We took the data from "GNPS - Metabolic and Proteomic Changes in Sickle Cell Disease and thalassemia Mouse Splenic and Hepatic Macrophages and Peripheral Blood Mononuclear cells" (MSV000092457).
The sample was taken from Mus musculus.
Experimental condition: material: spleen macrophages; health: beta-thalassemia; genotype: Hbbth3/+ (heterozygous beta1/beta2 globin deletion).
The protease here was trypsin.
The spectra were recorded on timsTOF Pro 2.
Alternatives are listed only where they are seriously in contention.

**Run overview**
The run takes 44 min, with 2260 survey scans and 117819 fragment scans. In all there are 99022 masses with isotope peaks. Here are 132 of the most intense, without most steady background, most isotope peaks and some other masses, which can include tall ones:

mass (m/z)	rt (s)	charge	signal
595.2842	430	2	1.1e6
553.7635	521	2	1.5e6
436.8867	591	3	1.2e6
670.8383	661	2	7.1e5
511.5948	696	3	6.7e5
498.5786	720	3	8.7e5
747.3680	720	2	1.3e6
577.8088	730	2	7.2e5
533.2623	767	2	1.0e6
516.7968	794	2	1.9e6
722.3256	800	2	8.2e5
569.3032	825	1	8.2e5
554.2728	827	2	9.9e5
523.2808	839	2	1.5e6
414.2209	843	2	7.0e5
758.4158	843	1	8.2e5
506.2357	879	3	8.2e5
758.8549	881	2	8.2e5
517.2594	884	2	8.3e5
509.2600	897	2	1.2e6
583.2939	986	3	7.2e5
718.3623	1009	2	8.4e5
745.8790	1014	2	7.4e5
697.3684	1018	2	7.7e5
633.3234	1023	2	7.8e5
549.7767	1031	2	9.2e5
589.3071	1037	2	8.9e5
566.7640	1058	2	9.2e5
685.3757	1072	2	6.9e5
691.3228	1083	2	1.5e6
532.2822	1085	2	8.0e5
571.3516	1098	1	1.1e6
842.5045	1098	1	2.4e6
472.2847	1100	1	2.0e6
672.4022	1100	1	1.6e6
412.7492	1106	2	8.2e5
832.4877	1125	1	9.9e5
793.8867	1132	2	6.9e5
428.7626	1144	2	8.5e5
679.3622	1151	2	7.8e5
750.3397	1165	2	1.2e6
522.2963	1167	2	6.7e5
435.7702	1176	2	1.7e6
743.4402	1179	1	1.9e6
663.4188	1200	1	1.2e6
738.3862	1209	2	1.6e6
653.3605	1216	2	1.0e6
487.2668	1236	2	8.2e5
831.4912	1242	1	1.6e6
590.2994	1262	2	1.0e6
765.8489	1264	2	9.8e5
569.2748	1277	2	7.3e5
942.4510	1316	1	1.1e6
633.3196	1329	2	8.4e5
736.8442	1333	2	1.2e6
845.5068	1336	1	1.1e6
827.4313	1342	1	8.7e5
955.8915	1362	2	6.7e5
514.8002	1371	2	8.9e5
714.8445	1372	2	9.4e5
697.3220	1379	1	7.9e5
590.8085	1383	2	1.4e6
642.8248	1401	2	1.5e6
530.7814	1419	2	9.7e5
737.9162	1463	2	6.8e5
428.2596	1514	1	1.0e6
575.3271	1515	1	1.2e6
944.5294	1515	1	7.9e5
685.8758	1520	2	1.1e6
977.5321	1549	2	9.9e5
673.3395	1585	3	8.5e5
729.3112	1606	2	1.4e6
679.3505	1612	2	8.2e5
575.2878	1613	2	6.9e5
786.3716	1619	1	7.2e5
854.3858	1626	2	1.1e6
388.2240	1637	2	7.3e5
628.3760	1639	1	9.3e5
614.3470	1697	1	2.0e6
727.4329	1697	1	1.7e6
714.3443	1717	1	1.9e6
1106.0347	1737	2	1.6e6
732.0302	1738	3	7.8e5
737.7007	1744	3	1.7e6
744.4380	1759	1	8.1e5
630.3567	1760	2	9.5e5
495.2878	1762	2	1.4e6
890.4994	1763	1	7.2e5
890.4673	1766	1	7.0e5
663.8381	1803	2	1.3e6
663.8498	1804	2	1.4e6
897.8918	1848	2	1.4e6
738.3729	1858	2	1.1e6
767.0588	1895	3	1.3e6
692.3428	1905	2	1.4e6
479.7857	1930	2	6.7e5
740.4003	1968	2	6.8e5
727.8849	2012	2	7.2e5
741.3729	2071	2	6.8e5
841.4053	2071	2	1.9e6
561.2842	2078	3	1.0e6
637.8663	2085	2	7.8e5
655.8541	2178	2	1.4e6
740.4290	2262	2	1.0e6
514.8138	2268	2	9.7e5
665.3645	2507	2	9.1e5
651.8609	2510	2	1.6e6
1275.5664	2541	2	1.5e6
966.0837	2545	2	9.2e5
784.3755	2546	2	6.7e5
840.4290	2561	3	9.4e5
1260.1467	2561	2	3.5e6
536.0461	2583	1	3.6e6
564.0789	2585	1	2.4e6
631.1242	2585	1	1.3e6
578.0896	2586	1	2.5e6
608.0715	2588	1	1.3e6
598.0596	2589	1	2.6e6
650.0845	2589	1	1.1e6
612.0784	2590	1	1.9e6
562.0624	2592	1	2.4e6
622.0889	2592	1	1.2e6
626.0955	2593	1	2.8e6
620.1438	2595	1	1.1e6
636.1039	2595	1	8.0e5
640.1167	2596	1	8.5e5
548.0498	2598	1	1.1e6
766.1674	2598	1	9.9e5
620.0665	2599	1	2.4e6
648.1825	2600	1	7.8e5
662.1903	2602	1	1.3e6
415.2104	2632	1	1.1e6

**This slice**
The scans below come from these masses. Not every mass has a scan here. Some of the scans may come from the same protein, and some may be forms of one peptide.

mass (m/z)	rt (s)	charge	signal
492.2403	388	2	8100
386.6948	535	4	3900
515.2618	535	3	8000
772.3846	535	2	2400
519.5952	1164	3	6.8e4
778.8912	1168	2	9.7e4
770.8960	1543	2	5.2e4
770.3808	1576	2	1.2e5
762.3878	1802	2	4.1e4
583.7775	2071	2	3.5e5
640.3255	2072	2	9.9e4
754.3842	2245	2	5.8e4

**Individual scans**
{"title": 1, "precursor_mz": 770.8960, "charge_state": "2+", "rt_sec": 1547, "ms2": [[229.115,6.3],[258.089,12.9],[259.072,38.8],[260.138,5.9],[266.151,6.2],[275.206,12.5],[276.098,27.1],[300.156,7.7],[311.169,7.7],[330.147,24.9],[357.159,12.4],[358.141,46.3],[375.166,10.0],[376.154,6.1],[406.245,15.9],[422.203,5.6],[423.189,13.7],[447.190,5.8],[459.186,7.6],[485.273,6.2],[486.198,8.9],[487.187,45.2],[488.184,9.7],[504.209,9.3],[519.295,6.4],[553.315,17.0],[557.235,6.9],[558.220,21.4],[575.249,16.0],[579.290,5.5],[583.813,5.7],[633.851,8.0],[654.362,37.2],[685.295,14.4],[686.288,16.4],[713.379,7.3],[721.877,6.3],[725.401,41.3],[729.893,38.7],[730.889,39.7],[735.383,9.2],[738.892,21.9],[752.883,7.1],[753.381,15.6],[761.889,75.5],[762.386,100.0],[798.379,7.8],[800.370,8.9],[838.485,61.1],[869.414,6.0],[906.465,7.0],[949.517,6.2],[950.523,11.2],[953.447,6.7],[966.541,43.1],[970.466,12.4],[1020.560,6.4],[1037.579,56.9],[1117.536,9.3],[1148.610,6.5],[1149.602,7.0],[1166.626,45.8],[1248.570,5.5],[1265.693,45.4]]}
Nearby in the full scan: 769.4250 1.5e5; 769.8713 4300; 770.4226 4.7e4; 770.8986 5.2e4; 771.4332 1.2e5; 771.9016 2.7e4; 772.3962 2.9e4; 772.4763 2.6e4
Putative peptide: QM[Oxidation]VEAQLATFMKK
Posterior probability: 99%
Lower-ranked matches: nothing close
Fragment assignments:
  275.206 y2
  406.245 y3
  553.315 y4
  654.362 y5
  725.401 y6
  838.485 y7
  966.541 y8
  1037.579 y9
  519.295 y9^2
  1166.626 y10
  583.813 y10^2
  1265.693 y11
  276.098 b2
  375.166 b3
  504.209 b4
  575.249 b5
  949.517 y8-17
  1020.560 y9-17
  1148.610 y10-18
  1149.602 y10-17
  258.089 b2-18
  259.072 b2-17
  311.169 b3-64
  357.159 b3-18
  358.141 b3-17
  486.198 b4-18
  487.187 b4-17
  557.235 b5-18
  558.220 b5-17
  685.295 b6-18
  686.288 b6-17
  798.379 b7-18
  869.414 b8-18
  970.466 b9-18
  1117.536 b10-18
  1248.570 b11-18
  738.892 prec-64^2
  761.889 prec-18^2
  762.386 prec-17^2
  300.156 int(VEA)
  376.154 int(M[Oxidation]VE)
  447.190 int(M[Oxidation]VEA)

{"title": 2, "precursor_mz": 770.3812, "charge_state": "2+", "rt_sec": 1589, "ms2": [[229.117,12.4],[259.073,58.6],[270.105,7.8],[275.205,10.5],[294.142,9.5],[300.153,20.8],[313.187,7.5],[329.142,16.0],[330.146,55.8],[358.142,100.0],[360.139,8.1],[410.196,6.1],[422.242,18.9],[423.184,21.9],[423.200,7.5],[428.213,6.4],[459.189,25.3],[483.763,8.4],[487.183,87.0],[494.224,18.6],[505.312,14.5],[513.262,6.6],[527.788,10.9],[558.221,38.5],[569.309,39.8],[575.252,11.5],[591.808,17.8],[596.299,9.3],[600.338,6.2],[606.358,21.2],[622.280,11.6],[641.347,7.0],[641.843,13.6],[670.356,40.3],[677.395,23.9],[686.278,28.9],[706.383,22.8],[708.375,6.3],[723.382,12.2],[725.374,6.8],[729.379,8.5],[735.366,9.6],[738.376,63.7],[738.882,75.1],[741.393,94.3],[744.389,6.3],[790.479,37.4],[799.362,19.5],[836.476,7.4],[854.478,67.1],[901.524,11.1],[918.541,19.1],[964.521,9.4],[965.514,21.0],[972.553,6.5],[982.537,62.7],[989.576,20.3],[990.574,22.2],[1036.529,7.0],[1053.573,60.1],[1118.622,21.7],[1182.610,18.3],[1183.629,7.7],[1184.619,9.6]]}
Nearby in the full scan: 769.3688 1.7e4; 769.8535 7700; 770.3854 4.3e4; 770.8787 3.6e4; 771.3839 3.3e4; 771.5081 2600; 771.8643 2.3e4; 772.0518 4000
Putative peptide: [Gln->pyro-Glu]-QM[Oxidation]VEAQLATFM[Oxidation]KK
Posterior probability: 99%
Lower-ranked matches: nothing close
Fragment assignments:
  275.205 y2
  422.242 y3
  569.309 y4
  670.356 y5
  741.393 y6
  854.478 y7
  982.537 y8
  1053.573 y9
  1182.610 y10
  591.808 y10^2
  641.347 y11^2
  259.073 b2
  358.142 b3
  487.183 b4
  558.221 b5
  686.278 b6
  799.362 b7
  505.312 y4-64
  606.358 y5-64
  677.395 y6-64
  723.382 y6-18
  790.479 y7-64
  918.541 y8-64
  964.521 y8-18
  965.514 y8-17
  989.576 y9-64
  1118.622 y10-64
  294.142 b3-64
  423.184 b4-64
  494.224 b5-64
  622.280 b6-64
  735.366 b7-64
  330.146 a3
  459.189 a4
  738.376 prec-64^2
  229.117 int(VE)
  300.153 int(VEA)
  313.187 int(AQL)
  329.142 int(EAQ)
  428.213 int(VEAQ)
  738.882 prec-64^2 M+1
  990.574 y9-64 M+1

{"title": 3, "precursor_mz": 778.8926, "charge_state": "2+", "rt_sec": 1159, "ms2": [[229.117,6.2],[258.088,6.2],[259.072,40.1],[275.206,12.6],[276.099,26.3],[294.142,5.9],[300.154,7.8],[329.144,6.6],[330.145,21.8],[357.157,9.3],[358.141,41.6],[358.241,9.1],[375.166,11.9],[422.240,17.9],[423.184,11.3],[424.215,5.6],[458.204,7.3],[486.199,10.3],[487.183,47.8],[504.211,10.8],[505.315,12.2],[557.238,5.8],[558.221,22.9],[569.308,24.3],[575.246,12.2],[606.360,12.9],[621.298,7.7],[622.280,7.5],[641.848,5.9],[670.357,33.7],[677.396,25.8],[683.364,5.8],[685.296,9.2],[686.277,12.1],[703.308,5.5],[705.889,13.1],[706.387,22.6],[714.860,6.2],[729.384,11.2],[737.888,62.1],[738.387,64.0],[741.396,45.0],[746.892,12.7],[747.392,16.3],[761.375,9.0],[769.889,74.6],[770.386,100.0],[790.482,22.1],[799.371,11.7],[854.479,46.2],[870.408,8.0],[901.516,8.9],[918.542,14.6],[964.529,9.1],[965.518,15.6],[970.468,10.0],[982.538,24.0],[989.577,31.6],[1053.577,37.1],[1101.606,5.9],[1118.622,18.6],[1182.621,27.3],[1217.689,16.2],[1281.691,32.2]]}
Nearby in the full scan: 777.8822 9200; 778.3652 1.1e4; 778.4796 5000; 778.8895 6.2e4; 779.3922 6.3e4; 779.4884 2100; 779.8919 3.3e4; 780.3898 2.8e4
Against scan 1, the neutral mass is about 15.99 Da heavier. Shared peaks include that scan's b2, b3, b4, b5 and y2. Shifted by that mass: scan 1's y3 to 422.240, y4 to 569.308, y5 to 670.357, y6 to 741.396, y7 to 854.479.
Putative peptide: QM[Oxidation]VEAQLATFM[Oxidation]KK
Posterior probability: 99%
Lower-ranked matches: nothing close
Fragment assignments:
  275.206 y2
  422.240 y3
  569.308 y4
  670.357 y5
  741.396 y6
  854.479 y7
  982.538 y8
  1053.577 y9
  1182.621 y10
  1281.691 y11
  714.860 y12^2
  276.099 b2
  375.166 b3
  504.211 b4
  575.246 b5
  703.308 b6
  505.315 y4-64
  606.360 y5-64
  677.396 y6-64
  790.482 y7-64
  918.542 y8-64
  964.529 y8-18
  965.518 y8-17
  989.577 y9-64
  1118.622 y10-64
  1217.689 y11-64
  258.088 b2-18
  259.072 b2-17
  357.157 b3-18
  358.141 b3-17
  486.199 b4-18
  487.183 b4-17
  557.238 b5-18
  558.221 b5-17
  685.296 b6-18
  686.277 b6-17
  799.371 b7-17
  870.408 b8-17
  970.468 b9-18
  746.892 prec-64^2
  769.889 prec-18^2
  770.386 prec-17^2
  229.117 int(VE)
  300.154 int(VEA)
  329.144 int(EAQ)
  747.392 prec-64^2 M+1

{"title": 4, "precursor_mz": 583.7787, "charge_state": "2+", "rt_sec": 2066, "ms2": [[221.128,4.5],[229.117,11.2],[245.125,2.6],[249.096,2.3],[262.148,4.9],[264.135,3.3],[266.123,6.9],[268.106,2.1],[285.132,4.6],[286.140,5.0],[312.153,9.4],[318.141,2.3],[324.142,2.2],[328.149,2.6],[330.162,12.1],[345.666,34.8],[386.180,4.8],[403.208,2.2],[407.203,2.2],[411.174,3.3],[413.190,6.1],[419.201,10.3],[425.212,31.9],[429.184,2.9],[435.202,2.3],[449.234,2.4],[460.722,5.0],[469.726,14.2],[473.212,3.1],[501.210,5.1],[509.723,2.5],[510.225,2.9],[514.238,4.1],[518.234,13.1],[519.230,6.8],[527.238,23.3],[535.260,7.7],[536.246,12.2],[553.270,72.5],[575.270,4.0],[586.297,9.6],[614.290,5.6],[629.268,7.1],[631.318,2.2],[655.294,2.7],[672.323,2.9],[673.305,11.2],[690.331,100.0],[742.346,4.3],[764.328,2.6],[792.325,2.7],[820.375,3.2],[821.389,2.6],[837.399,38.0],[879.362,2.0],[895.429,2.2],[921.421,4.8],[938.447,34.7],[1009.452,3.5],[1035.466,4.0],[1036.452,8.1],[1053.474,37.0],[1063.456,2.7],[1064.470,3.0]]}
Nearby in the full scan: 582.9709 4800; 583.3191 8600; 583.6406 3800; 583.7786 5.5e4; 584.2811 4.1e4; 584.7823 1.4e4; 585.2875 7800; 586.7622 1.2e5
Putative peptide: IDTFHQYSR
Posterior probability: 99%
Lower-ranked matches: nothing close
Fragment assignments:
  262.148 y2
  425.212 y3
  553.270 y4
  690.331 y5
  345.666 y5^2
  837.399 y6
  419.201 y6^2
  938.447 y7
  469.726 y7^2
  1053.474 y8
  527.238 y8^2
  229.117 b2
  330.162 b3
  614.290 b5
  742.346 b6
  245.125 y2-17
  407.203 y3-18
  535.260 y4-18
  536.246 y4-17
  672.323 y5-18
  673.305 y5-17
  820.375 y6-17
  921.421 y7-17
  460.722 y7-18^2
  1035.466 y8-18
  1036.452 y8-17
  518.234 y8-18^2
  312.153 b3-18
  586.297 a5
  575.270 prec-17^2
  266.123 int(HQ)
  285.132 int(FH)
  386.180 int(TFH)
  413.190 int(FHQ)
  429.184 int(HQY)
  501.210 int(DTFH)
  514.238 int(TFHQ)

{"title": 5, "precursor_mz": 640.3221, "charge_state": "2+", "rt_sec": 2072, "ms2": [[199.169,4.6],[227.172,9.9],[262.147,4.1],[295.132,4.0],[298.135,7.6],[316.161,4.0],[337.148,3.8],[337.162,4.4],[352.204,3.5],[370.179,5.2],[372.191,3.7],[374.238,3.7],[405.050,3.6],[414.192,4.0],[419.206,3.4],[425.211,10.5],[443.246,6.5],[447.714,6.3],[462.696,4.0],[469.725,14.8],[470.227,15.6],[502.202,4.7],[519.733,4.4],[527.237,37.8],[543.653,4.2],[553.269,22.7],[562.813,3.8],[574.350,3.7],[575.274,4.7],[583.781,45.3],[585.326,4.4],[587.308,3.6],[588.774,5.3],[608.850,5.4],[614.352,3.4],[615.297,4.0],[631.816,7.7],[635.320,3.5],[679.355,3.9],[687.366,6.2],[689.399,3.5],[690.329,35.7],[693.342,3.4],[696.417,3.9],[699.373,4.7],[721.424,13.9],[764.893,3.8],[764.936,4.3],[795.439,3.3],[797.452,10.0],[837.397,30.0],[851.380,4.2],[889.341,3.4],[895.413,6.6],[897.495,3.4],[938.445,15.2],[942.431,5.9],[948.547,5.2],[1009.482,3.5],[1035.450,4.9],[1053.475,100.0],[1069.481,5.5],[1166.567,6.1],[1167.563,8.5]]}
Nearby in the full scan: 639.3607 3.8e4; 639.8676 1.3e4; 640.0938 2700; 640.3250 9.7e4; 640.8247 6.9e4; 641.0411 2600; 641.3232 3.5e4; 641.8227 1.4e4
Against scan 4, this peptide measures about 113.09 Da heavier. The two peak together, so the shorter may have broken off the longer in the ion source. The peaks in common include scan 4's y4, y5, y6, y6^2, y7, y7^2, y8 and y8^2. Shifted by that mass: that scan's b3 to 443.246 (b4 here).
Putative peptide: IIDTFHQYSR
Posterior probability: 99%
Lower-ranked matches: nothing close
Fragment assignments:
  262.147 y2
  425.211 y3
  553.269 y4
  690.329 y5
  837.397 y6
  419.206 y6^2
  938.445 y7
  469.725 y7^2
  1053.475 y8
  527.237 y8^2
  1166.567 y9
  583.781 y9^2
  227.172 b2
  443.246 b4
  1035.450 y8-18
  575.274 y9-17^2
  631.816 prec-17^2
  470.227 y7^2 M+1
  1167.563 y9 M+1

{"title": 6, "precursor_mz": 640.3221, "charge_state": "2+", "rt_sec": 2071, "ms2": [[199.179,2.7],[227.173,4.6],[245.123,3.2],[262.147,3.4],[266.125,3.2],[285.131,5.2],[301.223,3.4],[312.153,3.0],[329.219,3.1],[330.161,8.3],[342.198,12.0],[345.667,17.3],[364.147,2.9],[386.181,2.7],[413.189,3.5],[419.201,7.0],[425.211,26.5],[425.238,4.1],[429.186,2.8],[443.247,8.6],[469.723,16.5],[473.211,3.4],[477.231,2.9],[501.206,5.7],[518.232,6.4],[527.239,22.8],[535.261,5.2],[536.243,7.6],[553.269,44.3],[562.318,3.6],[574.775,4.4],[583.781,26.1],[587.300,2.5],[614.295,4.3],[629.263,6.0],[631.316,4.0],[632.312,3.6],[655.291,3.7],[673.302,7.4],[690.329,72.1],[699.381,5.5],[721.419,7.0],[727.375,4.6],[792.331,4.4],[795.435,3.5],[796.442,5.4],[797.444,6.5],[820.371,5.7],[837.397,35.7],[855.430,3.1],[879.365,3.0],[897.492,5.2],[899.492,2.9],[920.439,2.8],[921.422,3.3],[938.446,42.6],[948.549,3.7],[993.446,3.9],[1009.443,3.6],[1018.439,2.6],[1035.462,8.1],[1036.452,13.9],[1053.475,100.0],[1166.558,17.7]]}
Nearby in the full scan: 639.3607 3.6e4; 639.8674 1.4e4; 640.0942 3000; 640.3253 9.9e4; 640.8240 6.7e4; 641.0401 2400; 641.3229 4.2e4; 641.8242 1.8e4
Same precursor as scan 5 and at about the same time. Recurring here: that scan's y6, y6^2, y7, y7^2, y8, y8^2, y9 and y9^2.
Putative peptide: IIDTFHQYSR
Posterior probability: 99%
Lower-ranked matches: nothing close
Fragment assignments:
  262.147 y2
  425.211 y3
  553.269 y4
  690.329 y5
  345.667 y5^2
  837.397 y6
  419.201 y6^2
  938.446 y7
  469.723 y7^2
  1053.475 y8
  527.239 y8^2
  1166.558 y9
  583.781 y9^2
  227.173 b2
  342.198 b3
  443.247 b4
  727.375 b6
  855.430 b7
  245.123 y2-17
  535.261 y4-18
  536.243 y4-17
  673.302 y5-17
  820.371 y6-17
  920.439 y7-18
  921.422 y7-17
  1035.462 y8-18
  1036.452 y8-17
  518.232 y8-18^2
  574.775 y9-18^2
  425.238 b4-18
  199.179 a2
  699.381 a6
  631.316 prec-18^2
  266.125 int(HQ)
  285.131 int(FH)
  364.147 int(DTF)
  386.181 int(TFH)
  413.189 int(FHQ)
  429.186 int(HQY)
  477.231 int(IDTF)
  501.206 int(DTFH)

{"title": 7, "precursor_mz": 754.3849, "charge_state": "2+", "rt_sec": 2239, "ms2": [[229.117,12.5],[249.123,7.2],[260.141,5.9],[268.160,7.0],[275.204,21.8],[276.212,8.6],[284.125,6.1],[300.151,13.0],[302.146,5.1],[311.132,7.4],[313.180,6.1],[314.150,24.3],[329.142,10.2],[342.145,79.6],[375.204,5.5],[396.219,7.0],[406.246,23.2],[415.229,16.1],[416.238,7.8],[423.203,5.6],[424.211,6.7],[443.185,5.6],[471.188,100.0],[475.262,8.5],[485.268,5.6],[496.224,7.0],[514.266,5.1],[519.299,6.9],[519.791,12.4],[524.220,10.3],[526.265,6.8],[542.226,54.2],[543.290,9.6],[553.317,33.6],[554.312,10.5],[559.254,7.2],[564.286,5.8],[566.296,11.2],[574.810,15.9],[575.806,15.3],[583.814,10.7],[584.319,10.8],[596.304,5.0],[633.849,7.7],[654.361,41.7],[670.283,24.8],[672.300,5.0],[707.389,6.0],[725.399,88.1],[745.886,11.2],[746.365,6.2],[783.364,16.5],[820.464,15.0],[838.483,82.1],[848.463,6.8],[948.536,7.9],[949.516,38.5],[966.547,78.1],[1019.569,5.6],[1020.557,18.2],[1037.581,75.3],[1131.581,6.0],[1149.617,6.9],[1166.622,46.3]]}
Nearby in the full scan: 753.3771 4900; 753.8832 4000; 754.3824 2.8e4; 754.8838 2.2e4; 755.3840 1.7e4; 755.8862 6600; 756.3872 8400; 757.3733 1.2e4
Compared with scan 1, this peptide measures about 33.02 Da lighter. The peaks in common include that scan's y5, y6, y7, y8, y9, y9^2, y10 and y10^2. Moved by the same mass: that scan's b3 to 342.145, b4 to 471.188, b5 to 542.226.
Putative peptide: [Gln->pyro-Glu]-QMVEAQLATFMKK
Posterior probability: 99%
Lower-ranked matches: nothing close
Fragment assignments:
  275.204 y2
  406.246 y3
  553.317 y4
  654.361 y5
  725.399 y6
  838.483 y7
  966.547 y8
  1037.581 y9
  519.299 y9^2
  1166.622 y10
  583.814 y10^2
  342.145 b3
  471.188 b4
  542.226 b5
  670.283 b6
  783.364 b7
  707.389 y6-18
  820.464 y7-18
  948.536 y8-18
  949.516 y8-17
  475.262 y8-17^2
  1019.569 y9-18
  1020.557 y9-17
  574.810 y10-18^2
  524.220 b5-18
  314.150 a3
  229.117 int(VE)
  249.123 int(TF)
  260.141 int(MK)
  311.132 int(EAQ-18)
  329.142 int(EAQ)
  584.319 y10^2 M+1

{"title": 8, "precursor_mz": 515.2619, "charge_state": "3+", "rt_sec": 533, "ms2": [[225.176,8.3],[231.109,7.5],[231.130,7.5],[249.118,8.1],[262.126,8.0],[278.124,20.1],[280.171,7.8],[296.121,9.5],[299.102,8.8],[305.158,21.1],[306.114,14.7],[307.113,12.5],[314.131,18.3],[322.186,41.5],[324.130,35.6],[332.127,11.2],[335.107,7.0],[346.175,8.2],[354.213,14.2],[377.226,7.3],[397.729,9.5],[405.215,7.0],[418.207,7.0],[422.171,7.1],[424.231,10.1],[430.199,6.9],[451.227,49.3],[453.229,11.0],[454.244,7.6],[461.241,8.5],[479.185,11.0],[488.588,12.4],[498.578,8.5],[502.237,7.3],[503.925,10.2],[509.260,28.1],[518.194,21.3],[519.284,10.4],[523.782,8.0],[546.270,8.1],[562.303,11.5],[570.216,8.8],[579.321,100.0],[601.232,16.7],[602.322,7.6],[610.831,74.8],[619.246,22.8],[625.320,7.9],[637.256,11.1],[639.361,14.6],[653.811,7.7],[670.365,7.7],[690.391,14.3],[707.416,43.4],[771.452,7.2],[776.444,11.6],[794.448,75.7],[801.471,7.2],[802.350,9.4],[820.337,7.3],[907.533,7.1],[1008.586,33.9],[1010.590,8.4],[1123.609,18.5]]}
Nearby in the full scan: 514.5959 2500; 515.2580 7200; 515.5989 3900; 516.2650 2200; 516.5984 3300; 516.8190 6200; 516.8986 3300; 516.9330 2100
Putative peptide: EGHPDTLSKKEFR
Posterior probability: 99%
Lower-ranked matches: nothing close
Fragment assignments:
  322.186 y2
  451.227 y3
  579.321 y4
  707.416 y5
  354.213 y5^2
  794.448 y6
  397.729 y6^2
  907.533 y7
  1008.586 y8
  1123.609 y9
  562.303 y9^2
  610.831 y10^2
  324.130 b3
  637.256 b6
  305.158 y2-17
  690.391 y5-17
  776.444 y6-18
  602.322 y10-17^2
  670.365 y11-18^2
  306.114 b3-18
  518.194 b5-18
  619.246 b6-18
  509.260 prec-18^3
  296.121 int(PDT-18)
  314.131 int(PDT)
  405.215 int(KEF)

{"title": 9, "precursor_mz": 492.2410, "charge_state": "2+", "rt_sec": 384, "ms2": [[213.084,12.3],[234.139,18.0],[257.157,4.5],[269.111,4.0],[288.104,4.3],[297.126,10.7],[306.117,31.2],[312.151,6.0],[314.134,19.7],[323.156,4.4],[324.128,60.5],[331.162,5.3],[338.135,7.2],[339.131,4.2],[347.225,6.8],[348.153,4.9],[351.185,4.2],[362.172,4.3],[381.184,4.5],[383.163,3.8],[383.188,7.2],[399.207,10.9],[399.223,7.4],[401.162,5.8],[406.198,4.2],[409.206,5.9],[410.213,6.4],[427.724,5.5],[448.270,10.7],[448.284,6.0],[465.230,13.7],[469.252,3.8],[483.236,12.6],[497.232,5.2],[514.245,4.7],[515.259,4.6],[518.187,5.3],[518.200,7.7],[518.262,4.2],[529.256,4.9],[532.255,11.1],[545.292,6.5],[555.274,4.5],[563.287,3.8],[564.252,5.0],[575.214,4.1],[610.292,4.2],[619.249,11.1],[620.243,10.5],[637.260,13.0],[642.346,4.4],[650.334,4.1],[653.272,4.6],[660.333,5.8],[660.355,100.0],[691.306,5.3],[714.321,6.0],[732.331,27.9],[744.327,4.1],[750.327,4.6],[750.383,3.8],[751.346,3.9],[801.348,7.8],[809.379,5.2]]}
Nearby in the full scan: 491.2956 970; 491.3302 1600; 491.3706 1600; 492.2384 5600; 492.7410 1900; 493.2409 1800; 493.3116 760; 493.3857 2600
Putative peptide: EGHPDTLSK
Posterior probability: 99%
Lower-ranked matches: nothing close
Fragment assignments:
  234.139 y2
  347.225 y3
  448.270 y4
  563.287 y5
  660.355 y6
  399.207 y7^2
  427.724 y8^2
  324.128 b3
  637.260 b6
  750.327 b7
  545.292 y5-18
  642.346 y6-18
  306.117 b3-18
  518.200 b5-18
  619.249 b6-18
  732.331 b7-18
  483.236 prec-18^2
  213.084 int(PD)
  314.134 int(PDT)
  514.245 int(PDTLS)

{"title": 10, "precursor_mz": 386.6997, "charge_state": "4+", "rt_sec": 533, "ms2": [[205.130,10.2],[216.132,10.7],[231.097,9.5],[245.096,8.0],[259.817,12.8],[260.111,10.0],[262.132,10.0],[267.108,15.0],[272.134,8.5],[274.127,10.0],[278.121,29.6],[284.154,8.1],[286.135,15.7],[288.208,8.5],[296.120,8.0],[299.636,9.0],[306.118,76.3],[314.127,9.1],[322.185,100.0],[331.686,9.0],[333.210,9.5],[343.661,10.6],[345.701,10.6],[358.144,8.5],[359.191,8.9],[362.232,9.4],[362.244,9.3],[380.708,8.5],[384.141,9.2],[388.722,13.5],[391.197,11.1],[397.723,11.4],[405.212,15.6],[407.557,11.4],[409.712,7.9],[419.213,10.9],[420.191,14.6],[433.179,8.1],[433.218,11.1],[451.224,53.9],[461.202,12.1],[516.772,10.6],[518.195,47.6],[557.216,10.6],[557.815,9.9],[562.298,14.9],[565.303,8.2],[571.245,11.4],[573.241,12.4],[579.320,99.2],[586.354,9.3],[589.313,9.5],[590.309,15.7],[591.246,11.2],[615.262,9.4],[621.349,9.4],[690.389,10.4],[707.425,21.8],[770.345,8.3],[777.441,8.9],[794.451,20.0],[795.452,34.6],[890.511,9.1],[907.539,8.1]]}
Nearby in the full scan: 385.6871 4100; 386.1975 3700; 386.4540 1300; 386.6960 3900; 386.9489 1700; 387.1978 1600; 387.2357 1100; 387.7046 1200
The same neutral mass as scan 8, in a different charge state and at about the same time. The peaks in common include that scan's y2, y3, y4, y5, y6, y6^2, y7 and y9^2.
Putative peptide: EGHPDTLSKKEFR
Posterior probability: 99%
Lower-ranked matches: nothing close
Fragment assignments:
  322.185 y2
  451.224 y3
  579.320 y4
  707.425 y5
  794.451 y6
  397.723 y6^2
  907.539 y7
  562.298 y9^2
  407.557 y10^3
  433.218 y3-18
  690.389 y5-17
  345.701 y5-17^2
  388.722 y6-18^2
  890.511 y7-17
  306.118 b3-18
  518.195 b5-18
  216.132 int(SK)
  405.212 int(KEF)

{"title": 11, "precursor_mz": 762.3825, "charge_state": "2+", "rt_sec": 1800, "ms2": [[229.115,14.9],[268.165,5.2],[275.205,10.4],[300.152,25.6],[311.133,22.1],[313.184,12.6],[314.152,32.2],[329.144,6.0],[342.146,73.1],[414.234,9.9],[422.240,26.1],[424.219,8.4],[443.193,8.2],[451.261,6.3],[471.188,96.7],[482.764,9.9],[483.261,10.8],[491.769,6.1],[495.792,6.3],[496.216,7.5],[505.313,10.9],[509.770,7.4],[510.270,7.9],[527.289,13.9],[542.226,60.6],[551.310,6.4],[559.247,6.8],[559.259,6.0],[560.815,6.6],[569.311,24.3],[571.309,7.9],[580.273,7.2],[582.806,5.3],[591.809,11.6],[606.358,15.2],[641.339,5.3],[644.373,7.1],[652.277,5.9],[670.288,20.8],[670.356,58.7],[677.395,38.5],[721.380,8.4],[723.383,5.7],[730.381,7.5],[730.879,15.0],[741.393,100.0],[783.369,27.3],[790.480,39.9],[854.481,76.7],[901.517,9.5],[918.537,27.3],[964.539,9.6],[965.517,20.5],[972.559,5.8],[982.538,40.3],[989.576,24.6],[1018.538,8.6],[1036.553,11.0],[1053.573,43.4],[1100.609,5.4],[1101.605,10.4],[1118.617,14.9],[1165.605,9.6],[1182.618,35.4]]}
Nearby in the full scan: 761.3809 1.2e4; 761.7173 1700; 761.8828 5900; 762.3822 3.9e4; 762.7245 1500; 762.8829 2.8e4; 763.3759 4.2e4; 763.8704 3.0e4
Compared with scan 2, the neutral mass is about 16.00 Da lighter. The peaks in common include that scan's y5, y6, y7, y8, y9, y10, y10^2 and y11^2. Moved by the same mass: scan 2's b3 to 342.146, b4 to 471.188, b5 to 542.226, b6 to 670.288, b7 to 783.369.
Putative peptide: [Gln->pyro-Glu]-QMVEAQLATFM[Oxidation]KK
Posterior probability: 99%
Lower-ranked matches: nothing close
Fragment assignments:
  275.205 y2
  422.240 y3
  569.311 y4
  670.356 y5
  741.393 y6
  854.481 y7
  982.538 y8
  491.769 y8^2
  1053.573 y9
  527.289 y9^2
  1182.618 y10
  591.809 y10^2
  641.339 y11^2
  342.146 b3
  471.188 b4
  542.226 b5
  670.288 b6
  783.369 b7
  505.313 y4-64
  606.358 y5-64
  677.395 y6-64
  723.383 y6-18
  790.480 y7-64
  918.537 y8-64
  964.539 y8-18
  965.517 y8-17
  482.764 y8-18^2
  483.261 y8-17^2
  989.576 y9-64
  1036.553 y9-17
  1118.617 y10-64
  1165.605 y10-17
  582.806 y10-18^2
  652.277 b6-18
  314.152 a3
  443.193 a4
  730.381 prec-64^2
  300.152 int(VEA)
  311.133 int(EAQ-18)
  313.184 int(AQL)
  329.144 int(EAQ)
  414.234 int(QLAT)

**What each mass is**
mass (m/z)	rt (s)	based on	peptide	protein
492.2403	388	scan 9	EGHPDTLSK	S100a9
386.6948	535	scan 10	EGHPDTLSKKEFR	S100a9
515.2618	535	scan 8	EGHPDTLSKKEFR	S100a9
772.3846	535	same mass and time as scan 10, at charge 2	EGHPDTLSKKEFR	S100a9
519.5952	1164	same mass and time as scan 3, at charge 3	QM[Oxidation]VEAQLATFM[Oxidation]KK	S100a9
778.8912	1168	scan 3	QM[Oxidation]VEAQLATFM[Oxidation]KK	S100a9
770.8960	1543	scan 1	QM[Oxidation]VEAQLATFMKK	S100a9
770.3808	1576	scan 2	[Gln->pyro-Glu]-QM[Oxidation]VEAQLATFM[Oxidation]KK	S100a9
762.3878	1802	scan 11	[Gln->pyro-Glu]-QMVEAQLATFM[Oxidation]KK	S100a9
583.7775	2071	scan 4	IDTFHQYSR	S100a9
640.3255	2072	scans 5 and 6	IIDTFHQYSR	S100a9
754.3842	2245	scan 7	[Gln->pyro-Glu]-QMVEAQLATFMKK	S100a9

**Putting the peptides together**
- Scans 1, 2, 3, 4, 5, 6, 7, 8, 9, 10 and 11: 5 peptides of Protein S100-A9 (S100a9, P31725). These scans cover residues 16-25 and 27-52 of its 113 residues.